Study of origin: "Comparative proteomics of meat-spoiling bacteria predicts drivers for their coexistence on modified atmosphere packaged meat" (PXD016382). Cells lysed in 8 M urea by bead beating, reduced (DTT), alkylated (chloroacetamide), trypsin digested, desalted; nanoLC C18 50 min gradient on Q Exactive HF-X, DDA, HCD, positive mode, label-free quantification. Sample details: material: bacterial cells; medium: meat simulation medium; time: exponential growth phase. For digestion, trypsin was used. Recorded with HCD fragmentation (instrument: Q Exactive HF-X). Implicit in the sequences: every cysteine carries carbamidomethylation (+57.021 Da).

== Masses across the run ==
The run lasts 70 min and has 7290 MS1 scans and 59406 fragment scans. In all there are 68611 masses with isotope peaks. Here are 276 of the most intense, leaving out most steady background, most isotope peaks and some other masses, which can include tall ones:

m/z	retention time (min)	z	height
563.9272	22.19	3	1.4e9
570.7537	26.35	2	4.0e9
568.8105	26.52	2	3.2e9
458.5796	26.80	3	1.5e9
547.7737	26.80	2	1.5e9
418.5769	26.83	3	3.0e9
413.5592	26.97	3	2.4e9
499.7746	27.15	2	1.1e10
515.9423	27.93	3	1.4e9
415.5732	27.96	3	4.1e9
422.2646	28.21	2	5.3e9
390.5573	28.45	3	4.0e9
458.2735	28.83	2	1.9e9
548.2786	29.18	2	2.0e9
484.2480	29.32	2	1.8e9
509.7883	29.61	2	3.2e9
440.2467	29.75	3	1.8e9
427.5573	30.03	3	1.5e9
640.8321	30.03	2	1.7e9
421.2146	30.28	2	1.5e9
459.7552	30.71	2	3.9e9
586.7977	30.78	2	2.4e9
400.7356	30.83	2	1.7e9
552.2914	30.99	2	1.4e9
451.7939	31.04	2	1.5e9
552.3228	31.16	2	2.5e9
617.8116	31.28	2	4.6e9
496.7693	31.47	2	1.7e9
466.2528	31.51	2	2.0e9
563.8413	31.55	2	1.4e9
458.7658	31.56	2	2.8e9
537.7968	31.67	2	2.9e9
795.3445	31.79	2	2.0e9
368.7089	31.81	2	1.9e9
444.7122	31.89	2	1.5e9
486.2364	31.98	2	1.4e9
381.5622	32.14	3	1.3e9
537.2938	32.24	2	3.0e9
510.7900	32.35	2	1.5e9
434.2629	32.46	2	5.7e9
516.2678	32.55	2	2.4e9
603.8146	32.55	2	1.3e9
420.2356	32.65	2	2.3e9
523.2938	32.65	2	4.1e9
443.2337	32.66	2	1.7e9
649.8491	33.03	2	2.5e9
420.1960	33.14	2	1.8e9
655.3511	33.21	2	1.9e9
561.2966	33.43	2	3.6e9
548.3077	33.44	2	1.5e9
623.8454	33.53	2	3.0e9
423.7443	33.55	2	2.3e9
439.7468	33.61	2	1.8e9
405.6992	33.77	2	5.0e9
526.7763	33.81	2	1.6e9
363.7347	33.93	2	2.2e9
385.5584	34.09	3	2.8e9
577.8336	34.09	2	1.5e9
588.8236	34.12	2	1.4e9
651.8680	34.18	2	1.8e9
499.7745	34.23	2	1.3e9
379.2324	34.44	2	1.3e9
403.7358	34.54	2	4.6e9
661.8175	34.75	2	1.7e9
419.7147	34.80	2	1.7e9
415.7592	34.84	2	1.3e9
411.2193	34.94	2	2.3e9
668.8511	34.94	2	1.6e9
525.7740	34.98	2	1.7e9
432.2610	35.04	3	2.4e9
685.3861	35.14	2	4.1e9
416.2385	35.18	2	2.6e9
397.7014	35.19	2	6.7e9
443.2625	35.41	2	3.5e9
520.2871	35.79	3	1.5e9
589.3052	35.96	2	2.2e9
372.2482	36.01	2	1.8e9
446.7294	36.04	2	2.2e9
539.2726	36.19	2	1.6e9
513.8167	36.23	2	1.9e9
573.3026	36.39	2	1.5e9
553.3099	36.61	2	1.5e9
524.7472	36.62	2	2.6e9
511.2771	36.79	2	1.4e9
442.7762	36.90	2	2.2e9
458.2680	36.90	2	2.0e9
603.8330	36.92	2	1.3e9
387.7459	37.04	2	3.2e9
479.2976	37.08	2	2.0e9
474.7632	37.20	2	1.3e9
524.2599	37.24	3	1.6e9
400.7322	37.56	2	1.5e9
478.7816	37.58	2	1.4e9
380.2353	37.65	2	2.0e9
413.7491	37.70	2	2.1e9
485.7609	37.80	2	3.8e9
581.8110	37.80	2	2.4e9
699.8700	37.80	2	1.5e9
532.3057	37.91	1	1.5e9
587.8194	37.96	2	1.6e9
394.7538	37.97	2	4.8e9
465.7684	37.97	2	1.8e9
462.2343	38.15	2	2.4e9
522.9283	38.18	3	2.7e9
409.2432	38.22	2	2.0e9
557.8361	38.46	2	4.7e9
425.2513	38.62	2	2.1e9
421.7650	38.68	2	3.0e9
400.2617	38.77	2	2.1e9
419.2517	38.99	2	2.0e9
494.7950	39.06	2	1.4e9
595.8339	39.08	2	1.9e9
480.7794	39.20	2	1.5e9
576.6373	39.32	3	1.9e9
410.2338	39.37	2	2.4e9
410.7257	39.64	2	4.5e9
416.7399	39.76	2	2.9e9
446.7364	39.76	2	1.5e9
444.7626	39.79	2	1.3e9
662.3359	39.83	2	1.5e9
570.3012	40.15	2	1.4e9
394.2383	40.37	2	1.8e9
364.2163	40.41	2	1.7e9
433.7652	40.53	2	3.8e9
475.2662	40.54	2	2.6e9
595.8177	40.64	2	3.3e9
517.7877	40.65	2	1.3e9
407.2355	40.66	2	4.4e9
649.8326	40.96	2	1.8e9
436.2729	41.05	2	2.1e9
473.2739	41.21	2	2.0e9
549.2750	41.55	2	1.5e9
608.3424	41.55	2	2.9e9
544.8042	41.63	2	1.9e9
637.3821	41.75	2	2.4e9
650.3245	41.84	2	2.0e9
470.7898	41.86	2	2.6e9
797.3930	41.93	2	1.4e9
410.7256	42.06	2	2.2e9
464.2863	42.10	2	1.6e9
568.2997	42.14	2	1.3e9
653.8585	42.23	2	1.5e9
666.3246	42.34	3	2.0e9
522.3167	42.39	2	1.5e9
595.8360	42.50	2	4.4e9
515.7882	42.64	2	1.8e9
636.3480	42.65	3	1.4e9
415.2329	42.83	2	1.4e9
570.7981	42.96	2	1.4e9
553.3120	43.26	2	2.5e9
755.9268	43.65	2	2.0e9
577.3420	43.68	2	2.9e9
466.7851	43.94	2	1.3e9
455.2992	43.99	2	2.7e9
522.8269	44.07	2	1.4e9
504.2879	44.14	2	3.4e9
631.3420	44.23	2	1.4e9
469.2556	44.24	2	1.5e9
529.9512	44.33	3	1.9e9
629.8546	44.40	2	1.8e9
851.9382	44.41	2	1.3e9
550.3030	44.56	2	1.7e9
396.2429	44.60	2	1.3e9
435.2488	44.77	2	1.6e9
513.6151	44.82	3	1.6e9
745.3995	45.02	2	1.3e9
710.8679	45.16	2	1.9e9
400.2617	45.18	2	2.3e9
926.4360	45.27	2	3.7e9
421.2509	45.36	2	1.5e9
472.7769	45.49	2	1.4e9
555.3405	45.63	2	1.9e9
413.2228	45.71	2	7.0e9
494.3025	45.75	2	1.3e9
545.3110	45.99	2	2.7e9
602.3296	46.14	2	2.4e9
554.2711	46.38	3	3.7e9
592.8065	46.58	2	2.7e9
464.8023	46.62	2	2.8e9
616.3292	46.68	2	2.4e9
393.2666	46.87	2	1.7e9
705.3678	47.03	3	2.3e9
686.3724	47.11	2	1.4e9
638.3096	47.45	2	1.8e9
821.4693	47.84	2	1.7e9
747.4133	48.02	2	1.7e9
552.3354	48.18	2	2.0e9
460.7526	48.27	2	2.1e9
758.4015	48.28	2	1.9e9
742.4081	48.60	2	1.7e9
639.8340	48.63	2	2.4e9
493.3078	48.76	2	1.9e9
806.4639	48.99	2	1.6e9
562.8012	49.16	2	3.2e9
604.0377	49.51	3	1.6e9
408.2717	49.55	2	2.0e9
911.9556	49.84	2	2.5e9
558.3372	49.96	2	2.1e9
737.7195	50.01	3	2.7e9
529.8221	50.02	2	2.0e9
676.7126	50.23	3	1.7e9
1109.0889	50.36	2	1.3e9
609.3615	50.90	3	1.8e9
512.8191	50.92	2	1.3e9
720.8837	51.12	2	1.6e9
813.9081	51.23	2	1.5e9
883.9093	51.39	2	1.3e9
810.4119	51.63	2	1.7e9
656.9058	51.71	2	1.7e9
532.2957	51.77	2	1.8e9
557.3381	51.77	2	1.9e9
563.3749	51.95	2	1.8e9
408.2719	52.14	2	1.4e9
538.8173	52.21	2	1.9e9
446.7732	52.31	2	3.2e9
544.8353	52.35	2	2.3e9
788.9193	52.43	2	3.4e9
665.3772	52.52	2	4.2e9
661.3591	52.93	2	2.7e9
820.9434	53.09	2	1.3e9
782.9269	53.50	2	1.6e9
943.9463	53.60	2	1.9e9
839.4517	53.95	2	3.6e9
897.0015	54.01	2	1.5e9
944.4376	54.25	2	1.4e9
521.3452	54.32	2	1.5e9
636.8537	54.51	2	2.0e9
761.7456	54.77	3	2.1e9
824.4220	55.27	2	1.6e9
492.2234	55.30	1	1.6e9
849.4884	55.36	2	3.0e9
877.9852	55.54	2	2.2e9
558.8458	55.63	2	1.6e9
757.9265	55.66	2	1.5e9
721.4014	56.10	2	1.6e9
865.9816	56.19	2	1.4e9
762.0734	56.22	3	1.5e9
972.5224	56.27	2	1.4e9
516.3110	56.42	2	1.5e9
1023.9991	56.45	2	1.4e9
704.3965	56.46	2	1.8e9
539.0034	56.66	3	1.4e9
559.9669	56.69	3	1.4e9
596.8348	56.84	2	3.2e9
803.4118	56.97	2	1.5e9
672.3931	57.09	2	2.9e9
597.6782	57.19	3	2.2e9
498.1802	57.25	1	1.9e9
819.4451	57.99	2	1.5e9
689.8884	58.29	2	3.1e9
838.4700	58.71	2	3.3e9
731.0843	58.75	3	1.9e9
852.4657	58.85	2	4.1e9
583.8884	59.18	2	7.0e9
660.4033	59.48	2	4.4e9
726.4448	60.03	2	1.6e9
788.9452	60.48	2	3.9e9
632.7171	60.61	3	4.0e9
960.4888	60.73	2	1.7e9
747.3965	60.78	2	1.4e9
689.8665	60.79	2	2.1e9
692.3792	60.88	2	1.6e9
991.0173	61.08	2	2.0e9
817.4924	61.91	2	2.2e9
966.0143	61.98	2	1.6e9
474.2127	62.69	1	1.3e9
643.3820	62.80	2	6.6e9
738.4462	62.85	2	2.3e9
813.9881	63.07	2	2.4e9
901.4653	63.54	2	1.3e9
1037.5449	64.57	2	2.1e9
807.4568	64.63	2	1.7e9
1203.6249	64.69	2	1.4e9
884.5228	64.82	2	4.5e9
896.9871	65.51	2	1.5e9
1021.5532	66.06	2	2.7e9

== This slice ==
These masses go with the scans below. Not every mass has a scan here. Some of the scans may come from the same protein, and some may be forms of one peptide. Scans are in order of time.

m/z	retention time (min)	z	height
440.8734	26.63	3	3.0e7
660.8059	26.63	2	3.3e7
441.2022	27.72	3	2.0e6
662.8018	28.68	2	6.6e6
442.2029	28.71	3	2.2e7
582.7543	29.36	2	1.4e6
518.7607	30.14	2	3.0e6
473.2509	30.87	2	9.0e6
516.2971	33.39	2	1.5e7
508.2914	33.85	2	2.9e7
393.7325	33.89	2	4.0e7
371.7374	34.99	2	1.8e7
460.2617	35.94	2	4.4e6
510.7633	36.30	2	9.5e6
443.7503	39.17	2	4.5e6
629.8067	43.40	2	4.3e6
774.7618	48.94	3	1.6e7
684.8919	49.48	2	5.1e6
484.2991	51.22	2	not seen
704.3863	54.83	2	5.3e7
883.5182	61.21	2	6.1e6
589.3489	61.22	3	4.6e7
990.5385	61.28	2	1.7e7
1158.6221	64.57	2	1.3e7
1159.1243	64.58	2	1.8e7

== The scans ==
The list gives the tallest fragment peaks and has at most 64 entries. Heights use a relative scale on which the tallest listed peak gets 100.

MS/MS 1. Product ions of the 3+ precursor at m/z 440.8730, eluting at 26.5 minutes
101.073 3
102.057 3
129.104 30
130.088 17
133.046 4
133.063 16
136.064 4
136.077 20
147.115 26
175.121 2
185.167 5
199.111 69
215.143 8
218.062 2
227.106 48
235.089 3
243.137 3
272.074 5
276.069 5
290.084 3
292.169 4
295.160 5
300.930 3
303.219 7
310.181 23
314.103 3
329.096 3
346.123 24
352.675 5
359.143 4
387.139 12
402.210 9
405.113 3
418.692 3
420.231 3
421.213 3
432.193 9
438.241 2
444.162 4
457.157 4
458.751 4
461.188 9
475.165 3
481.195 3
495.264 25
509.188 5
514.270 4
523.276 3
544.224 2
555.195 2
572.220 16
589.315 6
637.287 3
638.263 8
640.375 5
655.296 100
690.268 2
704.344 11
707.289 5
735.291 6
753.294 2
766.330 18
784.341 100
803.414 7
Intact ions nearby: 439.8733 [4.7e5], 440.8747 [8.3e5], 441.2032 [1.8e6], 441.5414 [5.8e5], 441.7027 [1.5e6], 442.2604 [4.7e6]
Candidate: DCEIVDGNDKR, probable, 90%
Matched peaks:
102.057: Imm-E
133.046: Imm-C(cam)
175.121: y_1
276.069: b_2
295.160: y_5(2+)
303.219: y_2
352.675: y_6(2+)
402.210: y_7(2+)
405.113: b_3
458.751: y_8(2+)
514.270: y_9-H2O(2+)
523.276: y_9(2+)
589.315: y_5
704.344: y_6
803.414: y_7

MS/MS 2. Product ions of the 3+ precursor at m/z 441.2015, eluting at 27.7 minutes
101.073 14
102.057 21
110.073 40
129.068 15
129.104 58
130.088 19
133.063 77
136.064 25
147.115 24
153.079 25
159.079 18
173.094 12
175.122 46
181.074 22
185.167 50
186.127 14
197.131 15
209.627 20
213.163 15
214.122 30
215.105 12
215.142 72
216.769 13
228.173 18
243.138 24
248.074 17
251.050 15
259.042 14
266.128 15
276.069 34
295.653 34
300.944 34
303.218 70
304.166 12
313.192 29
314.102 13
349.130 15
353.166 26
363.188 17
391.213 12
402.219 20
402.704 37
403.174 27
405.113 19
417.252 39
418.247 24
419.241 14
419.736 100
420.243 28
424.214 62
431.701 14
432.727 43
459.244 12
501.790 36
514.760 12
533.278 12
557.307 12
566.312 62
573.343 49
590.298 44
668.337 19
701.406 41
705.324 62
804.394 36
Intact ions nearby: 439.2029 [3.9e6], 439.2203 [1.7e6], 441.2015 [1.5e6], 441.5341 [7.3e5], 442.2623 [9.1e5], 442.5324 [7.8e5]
Compared with scan 1, this peptide measures about 0.99 Da heavier. Recurring here: scan 1's b_2, b_3, y_1 and y_2. Moved by the same mass, divided by the ion's charge: that scan's y_5 to 590.298, y_5(2+) to 295.653, y_6 to 705.324, y_6(2+) to 353.166, y_7 to 804.394.
Candidate: DCEIVDGN[+0.9840]DKR, confident, 99%
Matched peaks:
102.057: Imm-E
175.122: y_1
209.627: y_3(2+)
248.074: a_2
276.069: b_2
295.653: y_5(2+)
303.218: y_2
353.166: y_6(2+)
402.704: y_7(2+)
405.113: b_3
418.247: y_3
459.244: y_8(2+)
514.760: y_9-H2O(2+)
533.278: y_4
590.298: y_5
705.324: y_6
804.394: y_7

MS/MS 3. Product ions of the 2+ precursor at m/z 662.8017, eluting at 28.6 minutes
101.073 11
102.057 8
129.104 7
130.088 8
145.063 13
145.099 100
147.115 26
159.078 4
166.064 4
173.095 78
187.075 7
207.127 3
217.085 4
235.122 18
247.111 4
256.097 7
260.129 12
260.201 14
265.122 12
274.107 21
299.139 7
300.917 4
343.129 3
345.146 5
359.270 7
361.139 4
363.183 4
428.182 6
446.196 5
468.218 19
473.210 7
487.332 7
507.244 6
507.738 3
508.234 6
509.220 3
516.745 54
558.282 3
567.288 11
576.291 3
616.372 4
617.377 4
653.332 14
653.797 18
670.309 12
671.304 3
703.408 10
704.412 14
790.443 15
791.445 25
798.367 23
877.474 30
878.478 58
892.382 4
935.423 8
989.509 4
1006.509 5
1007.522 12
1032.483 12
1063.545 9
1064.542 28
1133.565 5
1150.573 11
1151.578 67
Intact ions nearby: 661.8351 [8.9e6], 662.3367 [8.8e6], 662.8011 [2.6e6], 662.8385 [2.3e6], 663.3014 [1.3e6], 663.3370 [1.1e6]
Candidate: EYPHQYSGGMR, confident, 99%
Matched peaks:
101.073: Imm-Q
102.057: a_1
265.122: a_2
363.183: y_3
468.218: y_8(2+)
507.244: y_5
507.738: y_9-H2O(2+)
508.234: y_9-NH3(2+)
509.220: b_4-H2O
516.745: y_9(2+)
653.797: precursor-H2O(2+)
670.309: y_6
798.367: y_7
935.423: y_8
1032.483: y_9
Probable co-eluting peptide: TASGESSSEQVIK [z=2] - y_1 147.115, b_2 173.095, b_3 260.129, y_2 260.201, y_3 359.270, b_5 446.196, y_4 487.332, y_5 616.372, y_6 703.408, y_7 790.443, y_8 877.474, y_10 1063.545, y_11 1150.573

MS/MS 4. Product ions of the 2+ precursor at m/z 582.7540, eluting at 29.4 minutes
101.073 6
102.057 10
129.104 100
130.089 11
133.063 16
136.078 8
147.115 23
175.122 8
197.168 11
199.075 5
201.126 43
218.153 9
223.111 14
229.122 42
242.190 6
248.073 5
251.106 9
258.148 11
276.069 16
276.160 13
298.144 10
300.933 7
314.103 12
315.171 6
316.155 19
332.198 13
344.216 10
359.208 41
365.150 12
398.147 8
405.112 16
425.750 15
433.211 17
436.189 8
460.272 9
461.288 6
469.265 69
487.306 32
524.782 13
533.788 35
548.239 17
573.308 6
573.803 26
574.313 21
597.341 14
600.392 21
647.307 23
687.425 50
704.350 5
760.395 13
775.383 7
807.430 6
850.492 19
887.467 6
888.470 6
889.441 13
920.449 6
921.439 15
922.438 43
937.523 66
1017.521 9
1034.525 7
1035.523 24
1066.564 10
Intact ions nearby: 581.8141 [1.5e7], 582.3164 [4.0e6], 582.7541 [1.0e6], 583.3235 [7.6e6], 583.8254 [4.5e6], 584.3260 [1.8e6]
Compared with scan 1, this peptide measures about 156.10 Da lighter. Recurring here: scan 1's b_2 and b_3. Moved by the same mass: that scan's y_2 to 147.115 (y_1 here), y_5 to 433.211 (y_4 here), y_6 to 548.239 (y_5 here), y_7 to 647.307 (y_6 here).
Candidate: DCEIVDGNDK, probable, 90%
Matched peaks:
102.057: Imm-E
129.104: y_1-H2O
130.089: y_1-NH3
147.115: y_1
248.073: a_2
276.069: b_2
405.112: b_3
433.211: y_4
548.239: y_5
647.307: y_6
760.395: y_7
889.441: y_8
Probable co-eluting peptide: VESYSIKPSR [z=2] - y_1 175.122, b_2 229.122, b_3 316.155, y_3 359.208, y_4 487.306, y_5 600.392, y_6 687.425, y_7 850.492, y_8 937.523, y_9 1066.564

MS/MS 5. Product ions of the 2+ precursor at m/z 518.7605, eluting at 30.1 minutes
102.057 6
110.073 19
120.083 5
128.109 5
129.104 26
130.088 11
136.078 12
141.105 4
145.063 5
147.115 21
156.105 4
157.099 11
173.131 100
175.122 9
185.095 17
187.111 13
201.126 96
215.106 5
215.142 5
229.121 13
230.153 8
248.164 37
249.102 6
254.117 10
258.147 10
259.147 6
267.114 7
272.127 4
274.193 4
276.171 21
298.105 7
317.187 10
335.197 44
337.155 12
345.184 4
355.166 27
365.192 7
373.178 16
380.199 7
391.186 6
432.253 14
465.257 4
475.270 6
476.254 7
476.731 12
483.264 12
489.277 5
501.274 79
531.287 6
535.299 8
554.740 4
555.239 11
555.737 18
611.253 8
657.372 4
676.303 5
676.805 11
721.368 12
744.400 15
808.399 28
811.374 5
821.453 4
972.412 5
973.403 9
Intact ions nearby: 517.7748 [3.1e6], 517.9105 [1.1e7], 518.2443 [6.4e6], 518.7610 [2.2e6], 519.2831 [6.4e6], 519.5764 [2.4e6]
Candidate: DISGEAVM[+15.9949]AK, confident, 99%
Matched peaks:
102.057: Imm-E
129.104: y_1-H2O
130.088: y_1-NH3
147.115: y_1
201.126: a_2
229.121: b_2
258.147: internal ISG
345.184: a_4
355.166: b_4-H2O
365.192: y_3
373.178: b_4
535.299: y_5
721.368: y_7
744.400: y_8-CH4SO
808.399: y_8

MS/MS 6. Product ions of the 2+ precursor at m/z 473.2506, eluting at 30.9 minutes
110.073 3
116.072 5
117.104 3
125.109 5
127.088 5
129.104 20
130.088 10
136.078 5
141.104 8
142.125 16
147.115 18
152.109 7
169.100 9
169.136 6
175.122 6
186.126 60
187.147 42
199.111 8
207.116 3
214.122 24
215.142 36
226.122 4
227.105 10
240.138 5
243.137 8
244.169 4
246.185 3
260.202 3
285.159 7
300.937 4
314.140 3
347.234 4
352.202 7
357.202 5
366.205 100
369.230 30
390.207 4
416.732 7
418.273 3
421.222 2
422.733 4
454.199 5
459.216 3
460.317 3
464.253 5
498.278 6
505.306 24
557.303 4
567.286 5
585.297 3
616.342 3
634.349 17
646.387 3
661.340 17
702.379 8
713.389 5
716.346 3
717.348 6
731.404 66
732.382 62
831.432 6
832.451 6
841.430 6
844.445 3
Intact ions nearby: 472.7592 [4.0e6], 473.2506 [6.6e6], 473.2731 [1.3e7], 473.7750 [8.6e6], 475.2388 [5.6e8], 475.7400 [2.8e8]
Candidate: NVAYEPPR, probable, 95%
Matched peaks:
136.078: Imm-Y
175.122: y_1
186.126: a_2
214.122: b_2
285.159: b_3
352.202: y_3-NH3
369.230: y_3
498.278: y_4
661.340: y_5
732.382: y_6

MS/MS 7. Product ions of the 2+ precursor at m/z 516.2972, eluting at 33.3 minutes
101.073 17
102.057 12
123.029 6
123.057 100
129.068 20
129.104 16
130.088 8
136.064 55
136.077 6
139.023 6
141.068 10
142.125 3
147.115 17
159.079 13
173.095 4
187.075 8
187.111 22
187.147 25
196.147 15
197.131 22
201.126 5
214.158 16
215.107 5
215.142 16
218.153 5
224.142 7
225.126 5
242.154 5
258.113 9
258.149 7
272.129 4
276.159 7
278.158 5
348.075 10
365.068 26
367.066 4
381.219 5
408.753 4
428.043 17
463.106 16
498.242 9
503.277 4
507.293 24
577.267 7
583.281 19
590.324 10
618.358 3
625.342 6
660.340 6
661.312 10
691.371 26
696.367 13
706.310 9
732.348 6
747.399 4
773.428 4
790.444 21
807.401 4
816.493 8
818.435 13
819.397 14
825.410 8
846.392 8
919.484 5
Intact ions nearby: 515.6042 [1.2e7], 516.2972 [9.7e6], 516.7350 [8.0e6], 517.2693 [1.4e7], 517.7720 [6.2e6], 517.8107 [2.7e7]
Candidate: QIVTSNLEK, confident, 99%
Matched peaks:
101.073: a_1
102.057: Imm-E
129.104: y_1-H2O
130.088: y_1-NH3
147.115: y_1
214.158: a_2
224.142: b_2-H2O
225.126: b_2-NH3
242.154: b_2
258.149: y_2-H2O
276.159: y_2
507.293: precursor-H2O(2+)
590.324: y_5
625.342: b_6-H2O
691.371: y_6
790.444: y_7
Probable co-eluting peptide: LTAEEVAATK [z=2] - b_2 215.142, y_6 618.358, y_7 747.399, y_8 818.435, y_9 919.484

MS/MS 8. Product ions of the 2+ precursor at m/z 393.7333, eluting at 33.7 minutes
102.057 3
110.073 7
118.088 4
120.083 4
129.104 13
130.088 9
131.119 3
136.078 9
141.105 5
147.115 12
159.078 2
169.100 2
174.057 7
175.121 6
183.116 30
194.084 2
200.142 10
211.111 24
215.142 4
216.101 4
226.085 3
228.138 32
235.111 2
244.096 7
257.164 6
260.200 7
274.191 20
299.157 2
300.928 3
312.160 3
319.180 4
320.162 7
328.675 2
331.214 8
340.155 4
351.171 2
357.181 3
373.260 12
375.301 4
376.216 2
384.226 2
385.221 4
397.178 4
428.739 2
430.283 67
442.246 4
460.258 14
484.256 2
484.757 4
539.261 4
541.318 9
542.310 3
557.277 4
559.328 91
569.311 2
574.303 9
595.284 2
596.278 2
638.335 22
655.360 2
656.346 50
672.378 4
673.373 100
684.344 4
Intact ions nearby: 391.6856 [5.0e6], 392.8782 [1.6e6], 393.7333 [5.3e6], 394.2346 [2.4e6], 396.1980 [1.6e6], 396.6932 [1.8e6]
Candidate: LNEGVRV, confident, 99%
Matched peaks:
102.057: Imm-E
118.088: y_1
200.142: a_2
211.111: b_2-NH3
216.101: internal NE-CO
226.085: internal NE-H2O
228.138: b_2
244.096: internal NE
257.164: y_2-NH3
274.191: y_2
328.675: y_6-NH3(2+)
340.155: b_3-NH3
357.181: b_3
373.260: y_3
385.221: precursor-NH3(2+)
397.178: b_4-NH3
430.283: y_4
442.246: internal EGVR
541.318: y_5-H2O
559.328: y_5
655.360: y_6-H2O
656.346: y_6-NH3
673.373: y_6

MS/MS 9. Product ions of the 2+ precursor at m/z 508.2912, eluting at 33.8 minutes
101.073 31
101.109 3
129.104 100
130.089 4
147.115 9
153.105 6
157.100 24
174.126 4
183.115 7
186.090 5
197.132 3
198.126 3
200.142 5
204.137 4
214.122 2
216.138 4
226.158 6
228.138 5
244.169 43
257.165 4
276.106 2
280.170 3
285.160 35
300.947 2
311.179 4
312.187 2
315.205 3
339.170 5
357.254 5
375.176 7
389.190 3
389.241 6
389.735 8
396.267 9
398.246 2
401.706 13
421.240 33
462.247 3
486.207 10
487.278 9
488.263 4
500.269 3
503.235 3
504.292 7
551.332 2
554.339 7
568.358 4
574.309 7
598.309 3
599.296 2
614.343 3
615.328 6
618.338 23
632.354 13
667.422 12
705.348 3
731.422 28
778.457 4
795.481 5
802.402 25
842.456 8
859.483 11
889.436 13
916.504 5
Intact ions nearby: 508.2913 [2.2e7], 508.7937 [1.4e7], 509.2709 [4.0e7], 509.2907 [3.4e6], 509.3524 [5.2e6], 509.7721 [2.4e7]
Candidate: GVQVQM[+15.9949]IPK, likely, 80% / VGQIGVM[+15.9949]APK, unlikely, 10%
The fragments do not clearly separate these candidates.
Matched peaks under the best match:
101.073: Imm-Q
101.109: Imm-K
129.104: a_2
130.089: y_1-NH3
147.115: y_1
157.100: b_2
200.142: internal VQ-CO
226.158: y_2-H2O
228.138: internal VQ
244.169: y_2
257.165: a_3
276.106: internal QM[+15.9949]
285.160: b_3
357.254: y_3
375.176: internal VQM[+15.9949]
389.190: internal QM[+15.9949]I
488.263: internal VQM[+15.9949]I
503.235: internal QVQM[+15.9949]
504.292: y_4
568.358: y_5-CH4SO
615.328: y_5-NH3
632.354: y_5
667.422: y_6-CH4SO
731.422: y_6
795.481: y_7-CH4SO
842.456: y_7-NH3
859.483: y_7

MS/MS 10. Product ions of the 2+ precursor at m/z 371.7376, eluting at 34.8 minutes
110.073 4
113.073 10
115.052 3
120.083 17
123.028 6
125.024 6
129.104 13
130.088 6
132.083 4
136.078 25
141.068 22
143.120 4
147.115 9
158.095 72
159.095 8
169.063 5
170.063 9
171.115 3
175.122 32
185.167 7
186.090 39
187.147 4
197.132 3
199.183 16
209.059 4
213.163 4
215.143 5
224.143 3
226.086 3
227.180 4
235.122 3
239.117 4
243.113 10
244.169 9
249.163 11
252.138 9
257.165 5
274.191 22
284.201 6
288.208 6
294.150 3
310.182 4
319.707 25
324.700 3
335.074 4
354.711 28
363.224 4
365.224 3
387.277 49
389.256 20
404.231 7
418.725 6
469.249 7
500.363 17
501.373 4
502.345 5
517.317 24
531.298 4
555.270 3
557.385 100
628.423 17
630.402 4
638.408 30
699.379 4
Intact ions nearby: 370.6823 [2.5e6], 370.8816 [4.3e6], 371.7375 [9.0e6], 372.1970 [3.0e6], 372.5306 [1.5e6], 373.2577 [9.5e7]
Candidate: NAGILVR, confident, 99%
Matched peaks:
143.120: internal GI-CO
158.095: a_2
169.063: b_2-NH3
171.115: internal GI
175.122: y_1
185.167: internal LV-CO
186.090: b_2
199.183: internal IL-CO
213.163: internal LV
226.086: b_3-NH3
227.180: internal IL
243.113: b_3
257.165: y_2-NH3
274.191: y_2
284.201: internal GIL
363.224: precursor-NH3(2+)
387.277: y_3
500.363: y_4
557.385: y_5
628.423: y_6

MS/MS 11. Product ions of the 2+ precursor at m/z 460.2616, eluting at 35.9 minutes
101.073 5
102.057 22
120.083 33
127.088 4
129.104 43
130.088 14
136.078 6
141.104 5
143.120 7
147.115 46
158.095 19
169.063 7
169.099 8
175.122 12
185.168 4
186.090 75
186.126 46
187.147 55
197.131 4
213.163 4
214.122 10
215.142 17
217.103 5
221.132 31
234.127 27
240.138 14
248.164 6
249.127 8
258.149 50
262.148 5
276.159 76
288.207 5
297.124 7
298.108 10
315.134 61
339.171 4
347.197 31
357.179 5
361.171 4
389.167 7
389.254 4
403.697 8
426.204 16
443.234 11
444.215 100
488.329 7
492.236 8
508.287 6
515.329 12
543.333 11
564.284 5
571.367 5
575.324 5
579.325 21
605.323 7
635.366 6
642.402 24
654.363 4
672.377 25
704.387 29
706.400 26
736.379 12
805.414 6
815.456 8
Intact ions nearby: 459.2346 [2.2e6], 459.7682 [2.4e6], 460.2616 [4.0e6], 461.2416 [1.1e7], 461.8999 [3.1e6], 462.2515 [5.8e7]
Candidate: NVAM[+15.9949]VTLR, probable, 90%
Matched peaks:
158.095: y_1-NH3
175.122: y_1
186.126: a_2
214.122: b_2
288.207: y_2
389.254: y_3
488.329: y_4
571.367: y_5-CH4SO
635.366: y_5
642.402: y_6-CH4SO
706.400: y_6

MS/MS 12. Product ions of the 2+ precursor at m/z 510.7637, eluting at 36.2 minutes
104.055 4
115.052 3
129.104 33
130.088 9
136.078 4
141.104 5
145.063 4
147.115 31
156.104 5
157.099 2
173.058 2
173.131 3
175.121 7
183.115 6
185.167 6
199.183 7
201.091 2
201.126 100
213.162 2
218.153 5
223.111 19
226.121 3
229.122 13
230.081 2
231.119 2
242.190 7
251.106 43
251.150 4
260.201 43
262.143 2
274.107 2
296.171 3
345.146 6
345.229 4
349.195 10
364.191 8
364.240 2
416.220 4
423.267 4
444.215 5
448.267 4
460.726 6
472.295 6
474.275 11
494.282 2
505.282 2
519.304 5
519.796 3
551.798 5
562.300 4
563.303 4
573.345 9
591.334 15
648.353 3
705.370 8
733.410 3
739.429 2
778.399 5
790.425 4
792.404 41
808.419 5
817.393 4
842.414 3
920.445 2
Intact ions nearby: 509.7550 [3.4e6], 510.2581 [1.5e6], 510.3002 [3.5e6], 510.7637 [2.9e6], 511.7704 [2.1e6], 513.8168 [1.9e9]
Against scan 5, this peptide measures about 15.99 Da lighter. The peaks in common include that scan's b_2 and y_1. Shifted by that mass: that scan's y_3 to 349.195, y_5 to 519.304, y_7 to 705.370, y_8 to 792.404.
Candidate: DISGEAVMAK, confident, 99%
Matched peaks:
104.055: Imm-M
129.104: y_1-H2O
130.088: y_1-NH3
147.115: y_1
201.126: a_2
218.153: y_2
229.122: b_2
274.107: internal SGE
345.146: internal SGEA
349.195: y_3
448.267: y_4
519.304: y_5
648.353: y_6
705.370: y_7
792.404: y_8
Probable co-eluting peptide: TKGEPGTGNIVEAVR [z=3] - y_1 175.121, y_3 345.229, b_4 416.220, y_4 474.275, y_5 573.345, b_9 842.414

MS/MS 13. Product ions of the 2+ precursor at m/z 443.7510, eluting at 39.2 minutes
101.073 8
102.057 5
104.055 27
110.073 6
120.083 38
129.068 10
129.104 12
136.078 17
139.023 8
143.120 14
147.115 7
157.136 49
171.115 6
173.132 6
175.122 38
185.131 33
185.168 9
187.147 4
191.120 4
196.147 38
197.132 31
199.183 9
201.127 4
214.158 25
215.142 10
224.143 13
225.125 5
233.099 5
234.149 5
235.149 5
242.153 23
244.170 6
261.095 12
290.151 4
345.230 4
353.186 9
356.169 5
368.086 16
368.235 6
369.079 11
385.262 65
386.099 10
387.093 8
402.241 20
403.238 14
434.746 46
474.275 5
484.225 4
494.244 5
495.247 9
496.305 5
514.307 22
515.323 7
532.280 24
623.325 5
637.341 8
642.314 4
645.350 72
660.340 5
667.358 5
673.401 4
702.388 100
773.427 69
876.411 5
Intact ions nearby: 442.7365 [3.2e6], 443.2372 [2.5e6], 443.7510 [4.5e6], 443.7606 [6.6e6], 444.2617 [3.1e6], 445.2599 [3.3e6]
Candidate: QIMEPLR, probable, 95%
Matched peaks:
101.073: a_1
102.057: Imm-E
104.055: Imm-M
175.122: y_1
214.158: a_2
224.143: b_2-H2O
225.125: b_2-NH3
242.153: b_2
356.169: b_3-NH3
368.235: y_3-NH3
385.262: y_3
434.746: precursor-H2O(2+)
484.225: b_4-H2O
514.307: y_4
645.350: y_5

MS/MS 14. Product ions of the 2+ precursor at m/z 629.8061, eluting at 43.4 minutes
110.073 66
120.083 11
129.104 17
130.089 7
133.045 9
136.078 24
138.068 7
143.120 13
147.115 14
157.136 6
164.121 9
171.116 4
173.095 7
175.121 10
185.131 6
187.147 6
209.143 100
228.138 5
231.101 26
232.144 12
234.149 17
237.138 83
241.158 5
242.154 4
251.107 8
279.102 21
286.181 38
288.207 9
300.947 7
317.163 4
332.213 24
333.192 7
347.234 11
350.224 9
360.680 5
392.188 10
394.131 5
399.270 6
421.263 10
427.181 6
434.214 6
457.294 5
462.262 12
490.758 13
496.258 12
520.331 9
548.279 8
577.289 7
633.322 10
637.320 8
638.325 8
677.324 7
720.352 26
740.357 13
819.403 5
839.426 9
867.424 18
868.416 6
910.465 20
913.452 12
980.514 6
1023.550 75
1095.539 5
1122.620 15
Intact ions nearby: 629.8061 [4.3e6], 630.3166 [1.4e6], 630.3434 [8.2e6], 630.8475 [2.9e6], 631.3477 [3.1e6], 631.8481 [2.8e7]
Candidate: YDLFSHYGTR, confident, 99%
Matched peaks:
110.073: Imm-H
120.083: Imm-F
136.078: Imm-Y
175.121: y_1
251.107: a_2
279.102: b_2
317.163: y_5(2+)
333.192: y_3
360.680: y_6(2+)
392.188: b_3
434.214: y_7(2+)
490.758: y_8(2+)
496.258: y_4
633.322: y_5
720.352: y_6
867.424: y_7
980.514: y_8
1095.539: y_9
Probable co-eluting peptide: HVLAVYDDLSK [z=2] - y_1 147.115, y_2 234.149, b_2 237.138, y_3 347.234, b_3 350.224, b_4 421.263, y_4 462.262, b_5 520.331, y_5 577.289, y_6 740.357, y_7 839.426, y_8 910.465, b_8 913.452, y_9 1023.550, y_10 1122.620

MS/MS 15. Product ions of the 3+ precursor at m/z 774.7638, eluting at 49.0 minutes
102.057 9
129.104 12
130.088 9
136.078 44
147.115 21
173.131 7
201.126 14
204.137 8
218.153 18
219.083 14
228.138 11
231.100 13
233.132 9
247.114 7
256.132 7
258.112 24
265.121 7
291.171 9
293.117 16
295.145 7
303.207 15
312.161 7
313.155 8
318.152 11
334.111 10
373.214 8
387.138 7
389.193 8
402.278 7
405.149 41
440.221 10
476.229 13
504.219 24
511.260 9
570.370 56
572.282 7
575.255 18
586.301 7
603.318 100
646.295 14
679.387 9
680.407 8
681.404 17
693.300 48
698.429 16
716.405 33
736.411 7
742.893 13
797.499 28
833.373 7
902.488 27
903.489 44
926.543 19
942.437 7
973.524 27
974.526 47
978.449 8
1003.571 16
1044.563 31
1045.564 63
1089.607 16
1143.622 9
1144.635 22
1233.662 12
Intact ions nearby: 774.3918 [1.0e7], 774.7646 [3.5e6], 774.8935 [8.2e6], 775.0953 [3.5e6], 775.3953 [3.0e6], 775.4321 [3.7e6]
Candidate: VTEVHLGPAVTEYEVQPAVGVK, confident, 99%
Matched peaks:
102.057: Imm-E
129.104: y_1-H2O
130.088: y_1-NH3
136.078: Imm-Y
147.115: y_1
173.131: a_2
201.126: b_2
228.138: internal AVG
303.207: y_3
312.161: b_3-H2O
402.278: y_4
570.370: y_6
679.387: b_6
681.404: y_7-NH3
698.429: y_7
736.411: b_7
797.499: y_8
926.543: y_9
1003.571: b_10
1089.607: y_10
1233.662: b_12
Probable co-eluting peptide: ADAM[+15.9949]VAAWLPNTSGK [z=2] - y_2 204.137, b_3 258.112, y_3 291.171, b_4 405.149, b_5 504.219, b_6 575.255, y_6 603.318, b_7 646.295, y_7 716.405, y_8 902.488, y_9 973.524, y_10 1044.563

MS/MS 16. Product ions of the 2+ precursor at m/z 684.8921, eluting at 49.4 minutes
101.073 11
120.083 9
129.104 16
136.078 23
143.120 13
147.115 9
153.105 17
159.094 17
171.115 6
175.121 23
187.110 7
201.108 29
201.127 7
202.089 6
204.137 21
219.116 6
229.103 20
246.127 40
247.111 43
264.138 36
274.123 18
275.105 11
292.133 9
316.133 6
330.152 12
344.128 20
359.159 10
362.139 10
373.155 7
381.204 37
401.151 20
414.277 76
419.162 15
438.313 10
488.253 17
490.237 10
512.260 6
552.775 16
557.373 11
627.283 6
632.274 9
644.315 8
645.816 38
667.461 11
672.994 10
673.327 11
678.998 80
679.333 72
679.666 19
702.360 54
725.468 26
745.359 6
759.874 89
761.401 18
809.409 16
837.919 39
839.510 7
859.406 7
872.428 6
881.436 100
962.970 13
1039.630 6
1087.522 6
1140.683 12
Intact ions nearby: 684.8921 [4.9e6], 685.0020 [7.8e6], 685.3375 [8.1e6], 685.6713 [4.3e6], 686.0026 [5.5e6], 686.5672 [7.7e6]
Candidate: PMTSLNPTIPIGK, confident, 99%
Matched peaks:
129.104: y_1-H2O
147.115: y_1
187.110: y_2-NH3
201.108: a_2
204.137: y_2
229.103: b_2
330.152: b_3
414.277: y_4
512.260: b_5-H2O
627.283: b_6-NH3
644.315: b_6
725.468: y_7
839.510: y_8
1039.630: y_10
1140.683: y_11

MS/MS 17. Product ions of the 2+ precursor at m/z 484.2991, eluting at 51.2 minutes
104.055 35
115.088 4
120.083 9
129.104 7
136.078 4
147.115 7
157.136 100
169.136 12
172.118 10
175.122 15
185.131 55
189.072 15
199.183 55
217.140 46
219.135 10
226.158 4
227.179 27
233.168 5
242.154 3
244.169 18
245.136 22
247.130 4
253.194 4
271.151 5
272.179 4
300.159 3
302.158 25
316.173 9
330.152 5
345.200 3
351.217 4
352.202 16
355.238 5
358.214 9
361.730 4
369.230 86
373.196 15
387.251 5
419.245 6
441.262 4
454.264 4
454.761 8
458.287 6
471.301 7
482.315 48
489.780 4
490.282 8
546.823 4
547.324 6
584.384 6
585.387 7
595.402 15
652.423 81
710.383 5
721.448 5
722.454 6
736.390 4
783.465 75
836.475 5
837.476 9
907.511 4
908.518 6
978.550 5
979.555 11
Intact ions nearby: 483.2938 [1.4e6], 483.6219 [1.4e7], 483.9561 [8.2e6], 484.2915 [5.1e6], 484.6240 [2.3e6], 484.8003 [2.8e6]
Candidate: AIMGLLPPR, confident, 99%
Matched peaks:
104.055: Imm-M
157.136: a_2
175.122: y_1
185.131: b_2
189.072: internal MG
217.140: internal IM-CO
245.136: internal IM
272.179: y_2
302.158: internal IMG
316.173: b_3
345.200: a_4
351.217: y_3-H2O
352.202: y_3-NH3
369.230: y_3
373.196: b_4
482.315: y_4
595.402: y_5
652.423: y_6
783.465: y_7
Probable co-eluting peptide: ILMLAANHILNPK [z=3] - y_1 147.115, b_2 227.179, y_2 244.169, y_3 358.214, y_4 471.301, y_5 584.384, y_6 721.448

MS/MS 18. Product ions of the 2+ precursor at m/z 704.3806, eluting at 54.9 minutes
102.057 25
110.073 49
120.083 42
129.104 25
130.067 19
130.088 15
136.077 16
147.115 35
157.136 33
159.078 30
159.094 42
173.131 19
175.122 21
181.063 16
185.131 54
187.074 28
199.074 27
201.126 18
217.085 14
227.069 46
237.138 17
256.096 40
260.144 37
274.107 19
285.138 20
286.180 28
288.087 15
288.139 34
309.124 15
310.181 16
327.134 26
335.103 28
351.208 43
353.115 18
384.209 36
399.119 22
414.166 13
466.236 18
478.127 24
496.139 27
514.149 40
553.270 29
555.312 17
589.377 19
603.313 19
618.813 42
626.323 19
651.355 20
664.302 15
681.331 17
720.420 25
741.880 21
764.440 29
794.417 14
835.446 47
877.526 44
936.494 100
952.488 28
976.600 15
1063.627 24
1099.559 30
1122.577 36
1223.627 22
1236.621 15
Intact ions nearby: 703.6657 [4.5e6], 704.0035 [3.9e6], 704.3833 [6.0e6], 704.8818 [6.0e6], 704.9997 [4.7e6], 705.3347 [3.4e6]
Candidate: IATWTDMTTIVR, confident, 99%
Matched peaks:
157.136: a_2
159.094: Imm-W
175.122: y_1
185.131: b_2
286.180: b_3
589.377: y_5
603.313: y_10-H2O(2+)
720.420: y_6
835.446: y_7
936.494: y_8
1122.577: y_9
1223.627: y_10
Probable co-eluting peptide: EDGDDVFVHFSAIQSDGFK [z=3] - y_1 147.115, y_3 351.208, y_4 466.236, y_5 553.270, y_6 681.331, y_7 794.417, y_9 952.488, y_10 1099.559, y_11 1236.621

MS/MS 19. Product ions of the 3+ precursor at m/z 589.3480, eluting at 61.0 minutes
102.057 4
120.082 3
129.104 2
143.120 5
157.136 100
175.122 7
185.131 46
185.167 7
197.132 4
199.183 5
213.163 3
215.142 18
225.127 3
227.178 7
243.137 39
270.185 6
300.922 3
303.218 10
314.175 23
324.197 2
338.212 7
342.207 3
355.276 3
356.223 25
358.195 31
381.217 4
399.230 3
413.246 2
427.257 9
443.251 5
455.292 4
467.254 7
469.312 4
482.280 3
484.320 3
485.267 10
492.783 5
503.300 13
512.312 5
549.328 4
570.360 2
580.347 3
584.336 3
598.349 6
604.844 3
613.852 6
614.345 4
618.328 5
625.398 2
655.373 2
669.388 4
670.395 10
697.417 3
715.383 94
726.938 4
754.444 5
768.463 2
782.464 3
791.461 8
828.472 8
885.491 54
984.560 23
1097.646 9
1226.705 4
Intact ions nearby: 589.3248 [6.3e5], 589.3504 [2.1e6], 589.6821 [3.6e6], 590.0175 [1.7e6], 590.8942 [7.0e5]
Candidate: AIELLELVGIPDAEKR, confident, 99%
Matched peaks:
102.057: Imm-E
157.136: a_2
175.122: y_1
185.131: b_2
185.167: internal LV-CO
199.183: internal LL-CO
213.163: internal LV
215.142: internal IE-CO
225.127: internal IE-H2O
227.178: internal LL
243.137: internal IE
270.185: internal LVG
303.218: y_2
314.175: b_3
324.197: internal ELV-H2O
338.212: internal IEL-H2O
342.207: internal ELV
356.223: internal IEL
358.195: y_6(2+)
399.230: internal ELVG
427.257: b_4
443.251: y_8(2+)
455.292: internal LELV
469.312: internal IELL
485.267: internal ELLE
492.783: y_9(2+)
503.300: y_4
549.328: y_10(2+)
604.844: y_11-H2O(2+)
613.852: y_11(2+)
618.328: y_5
669.388: b_6
670.395: y_12(2+)
715.383: y_6
726.938: y_13(2+)
791.461: y_14(2+)
828.472: y_7
885.491: y_8
984.560: y_9
1097.646: y_10
1226.705: y_11

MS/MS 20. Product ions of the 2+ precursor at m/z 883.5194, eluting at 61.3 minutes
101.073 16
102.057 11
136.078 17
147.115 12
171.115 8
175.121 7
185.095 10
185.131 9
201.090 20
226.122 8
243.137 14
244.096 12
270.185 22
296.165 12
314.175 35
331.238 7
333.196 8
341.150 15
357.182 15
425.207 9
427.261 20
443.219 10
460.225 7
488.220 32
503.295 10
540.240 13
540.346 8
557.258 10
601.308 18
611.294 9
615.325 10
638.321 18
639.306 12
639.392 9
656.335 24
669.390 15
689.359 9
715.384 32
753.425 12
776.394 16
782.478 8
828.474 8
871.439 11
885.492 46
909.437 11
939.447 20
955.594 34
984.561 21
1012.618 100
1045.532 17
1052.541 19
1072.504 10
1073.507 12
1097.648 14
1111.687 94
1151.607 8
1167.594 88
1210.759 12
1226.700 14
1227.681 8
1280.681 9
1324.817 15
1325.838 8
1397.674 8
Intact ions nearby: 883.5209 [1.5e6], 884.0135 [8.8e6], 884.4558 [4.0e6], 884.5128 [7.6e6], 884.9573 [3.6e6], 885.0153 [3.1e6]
The same neutral mass as scan 19, in a different charge state and at about the same time. The peaks in common include that scan's b_6, y_1, y_6, y_7, y_8, y_9, y_10 and y_11.
Candidate: AIELLELVGIPDAEKR, confident, 99%
Matched peaks:
102.057: Imm-E
175.121: y_1
185.131: b_2
296.165: b_3-H2O
314.175: b_3
427.261: b_4
540.346: b_5
601.308: y_5-NH3
669.390: b_6
715.384: y_6
782.478: b_7
828.474: y_7
885.492: y_8
984.561: y_9
1097.648: y_10
1226.700: y_11
Probable co-eluting peptide: GLVVDMVIYSGEGADIK [z=2] - y_1 147.115, b_2 171.115, b_3 270.185, b_6 615.325, y_7 689.359, y_8 776.394, y_10 1052.541, y_11 1151.607, y_13 1397.674

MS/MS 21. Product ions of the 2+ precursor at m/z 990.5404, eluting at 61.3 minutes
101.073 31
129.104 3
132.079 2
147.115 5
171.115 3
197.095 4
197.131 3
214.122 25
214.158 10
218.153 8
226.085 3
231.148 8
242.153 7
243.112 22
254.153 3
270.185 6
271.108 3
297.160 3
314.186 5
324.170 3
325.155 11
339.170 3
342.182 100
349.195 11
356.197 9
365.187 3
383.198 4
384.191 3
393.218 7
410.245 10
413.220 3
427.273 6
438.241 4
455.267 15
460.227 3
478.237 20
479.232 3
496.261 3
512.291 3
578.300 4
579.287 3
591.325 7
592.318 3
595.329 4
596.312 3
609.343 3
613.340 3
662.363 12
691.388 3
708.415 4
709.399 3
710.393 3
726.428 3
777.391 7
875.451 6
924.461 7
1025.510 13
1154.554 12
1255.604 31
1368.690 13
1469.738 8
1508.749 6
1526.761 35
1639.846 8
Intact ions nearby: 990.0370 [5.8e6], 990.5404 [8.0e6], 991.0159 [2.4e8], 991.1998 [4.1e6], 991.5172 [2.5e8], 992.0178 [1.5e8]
Candidate: GIVLGDETEELITYTVAR as its M+1 isotope, possible, 40% / something unlisted, possible, 60%
Matched peaks:
171.115: b_2
270.185: b_3
591.325: y_5-H2O
592.318: y_5-NH3
609.343: y_5
710.393: y_6

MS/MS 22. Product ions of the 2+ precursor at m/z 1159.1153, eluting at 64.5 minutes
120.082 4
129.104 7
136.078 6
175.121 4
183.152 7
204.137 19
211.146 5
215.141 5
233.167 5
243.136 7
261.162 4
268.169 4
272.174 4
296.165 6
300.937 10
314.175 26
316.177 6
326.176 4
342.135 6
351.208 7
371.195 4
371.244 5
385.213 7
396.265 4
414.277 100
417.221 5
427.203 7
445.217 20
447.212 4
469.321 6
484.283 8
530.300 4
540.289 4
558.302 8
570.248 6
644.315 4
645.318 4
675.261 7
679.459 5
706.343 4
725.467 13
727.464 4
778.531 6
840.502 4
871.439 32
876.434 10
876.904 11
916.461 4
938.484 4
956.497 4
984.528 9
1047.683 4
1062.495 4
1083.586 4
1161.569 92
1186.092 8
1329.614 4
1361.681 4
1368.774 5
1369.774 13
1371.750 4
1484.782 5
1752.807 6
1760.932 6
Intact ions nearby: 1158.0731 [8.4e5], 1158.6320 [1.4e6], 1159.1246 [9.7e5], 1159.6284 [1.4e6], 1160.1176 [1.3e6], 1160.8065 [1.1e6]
Relative to scan 16, this peptide measures about 948.45 Da heavier. Shared peaks include that scan's y_2, y_4 and y_7.
Candidate: EIAMIFQDPMTSLN[+0.9840]PTIPIGK, probable, 90%
Matched peaks:
120.082: Imm-F
129.104: y_1-H2O
183.152: internal IP-CO
204.137: y_2
211.146: internal IP
215.141: a_2
233.167: internal IF-CO
243.136: b_2
261.162: internal IF
268.169: internal PIG
296.165: b_3-H2O
314.175: b_3
326.176: internal LN[+0.9840]P
396.265: y_4-H2O
414.277: y_4
417.221: a_4
427.203: b_4-H2O
445.217: b_4
540.289: b_5-H2O
558.302: b_5
725.467: y_7
840.502: y_8
1369.774: y_13
1484.782: y_14

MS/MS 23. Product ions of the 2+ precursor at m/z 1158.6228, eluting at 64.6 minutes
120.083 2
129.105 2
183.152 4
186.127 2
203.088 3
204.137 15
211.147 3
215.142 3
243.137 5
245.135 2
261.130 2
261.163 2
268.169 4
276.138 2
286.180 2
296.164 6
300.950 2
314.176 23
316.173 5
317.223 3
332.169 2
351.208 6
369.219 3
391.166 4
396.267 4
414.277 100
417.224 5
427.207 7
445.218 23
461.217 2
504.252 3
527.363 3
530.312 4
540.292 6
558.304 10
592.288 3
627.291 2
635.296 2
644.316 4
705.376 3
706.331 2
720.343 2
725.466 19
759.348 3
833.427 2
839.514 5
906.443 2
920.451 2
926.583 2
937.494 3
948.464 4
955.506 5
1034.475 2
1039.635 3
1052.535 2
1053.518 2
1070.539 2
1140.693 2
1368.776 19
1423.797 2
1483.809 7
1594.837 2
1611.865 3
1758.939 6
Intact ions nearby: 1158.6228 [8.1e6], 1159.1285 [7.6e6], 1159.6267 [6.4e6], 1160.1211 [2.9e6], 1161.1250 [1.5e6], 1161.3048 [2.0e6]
Compared with scan 22, the neutral mass is about 0.98 Da lighter. Shared peaks include scan 22's b_2, b_3, b_4, b_5, y_2, y_4 and y_7. Shifted by that mass: that scan's y_8 to 839.514, y_13 to 1368.776, y_14 to 1483.809.
Candidate: EIAMIFQDPMTSLNPTIPIGK, confident, 99%
Matched peaks:
120.083: Imm-F
129.105: y_1-H2O
183.152: internal IP-CO
186.127: y_2-H2O
203.088: internal AM
204.137: y_2
211.147: internal IP
215.142: a_2
243.137: b_2
245.135: internal MI
261.163: internal IF
268.169: internal PIG
276.138: internal FQ
286.180: a_3
296.164: b_3-H2O
314.176: b_3
316.173: internal IAM
317.223: y_3
391.166: internal FQD
396.267: y_4-H2O
414.277: y_4
417.224: a_4
427.207: b_4-H2O
445.218: b_4
504.252: internal IFQD
527.363: y_5
530.312: a_5
540.292: b_5-H2O
558.304: b_5
644.316: internal PMTSLN
705.376: b_6
725.466: y_7
839.514: y_8
948.464: b_8
1039.635: y_10
1368.776: y_13
1483.809: y_14
1594.837: y_15-NH3
1611.865: y_15
1758.939: y_16

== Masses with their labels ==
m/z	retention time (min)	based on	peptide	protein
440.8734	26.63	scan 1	DCEIVDGNDKR	rseP
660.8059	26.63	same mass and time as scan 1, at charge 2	DCEIVDGNDKR	rseP
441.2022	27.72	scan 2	DCEIVDGN[+0.9840]DKR	rseP
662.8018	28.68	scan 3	EYPHQYSGGMR	oppD
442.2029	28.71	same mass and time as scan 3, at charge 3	EYPHQYSGGMR	oppD
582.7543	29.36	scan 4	DCEIVDGNDK	rseP
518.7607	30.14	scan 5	DISGEAVM[+15.9949]AK	Cell division protein FtsK (A0A291KJB9)
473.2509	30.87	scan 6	NVAYEPPR	Cell division protein FtsK (A0A291KJB9)
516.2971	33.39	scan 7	QIVTSNLEK	rseP
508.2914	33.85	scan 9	GVQVQM[+15.9949]IPK (uncertain)	rlmB, if the peptide is right
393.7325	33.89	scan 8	LNEGVRV	oppD
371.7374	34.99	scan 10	NAGILVR	rseP
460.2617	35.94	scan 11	NVAM[+15.9949]VTLR	Cell division protein FtsK (A0A291KJB9)
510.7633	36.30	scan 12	DISGEAVMAK	Cell division protein FtsK (A0A291KJB9)
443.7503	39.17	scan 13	QIMEPLR	oppD
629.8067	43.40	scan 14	YDLFSHYGTR	Cell division protein FtsK (A0A291KJB9)
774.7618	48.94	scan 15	VTEVHLGPAVTEYEVQPAVGVK	Cell division protein FtsK (A0A291KJB9)
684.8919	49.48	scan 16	PMTSLNPTIPIGK	oppD
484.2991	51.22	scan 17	AIMGLLPPR	oppD
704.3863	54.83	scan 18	IATWTDMTTIVR	rseP
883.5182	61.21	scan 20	AIELLELVGIPDAEKR	oppD
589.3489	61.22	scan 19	AIELLELVGIPDAEKR	oppD
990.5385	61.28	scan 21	GIVLGDETEELITYTVAR as its M+1 isotope (only a guess)	rseP, if the peptide is right
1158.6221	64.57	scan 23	EIAMIFQDPMTSLNPTIPIGK	oppD
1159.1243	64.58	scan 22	EIAMIFQDPMTSLN[+0.9840]PTIPIGK	oppD

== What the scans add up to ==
- Scans 1, 2, 4, 7, 10 and 18: 5 peptides of Zinc metalloprotease (rseP, A0A2X0S747). These scans cover residues 28-34, 95-103, 143-153 and 234-245 of its 422 residues. Scan 21 may belong here too.
- Scans 3, 8, 13, 16, 17, 19, 20, 22 and 23: 7 peptides of ABC transporter ATP-binding protein (oppD, A0A1D2K3E4). These scans cover residues 55-63, 94-121, 135-150, 153-163 and 345-351 of its 351 residues.
- Scans 5, 6, 11, 12, 14 and 15: 5 peptides of Cell division protein FtsK (CNY62_00040, A0A291KJB9). These scans cover residues 190-197, 300-321, 361-368, 390-399 and 483-492 of its 729 residues.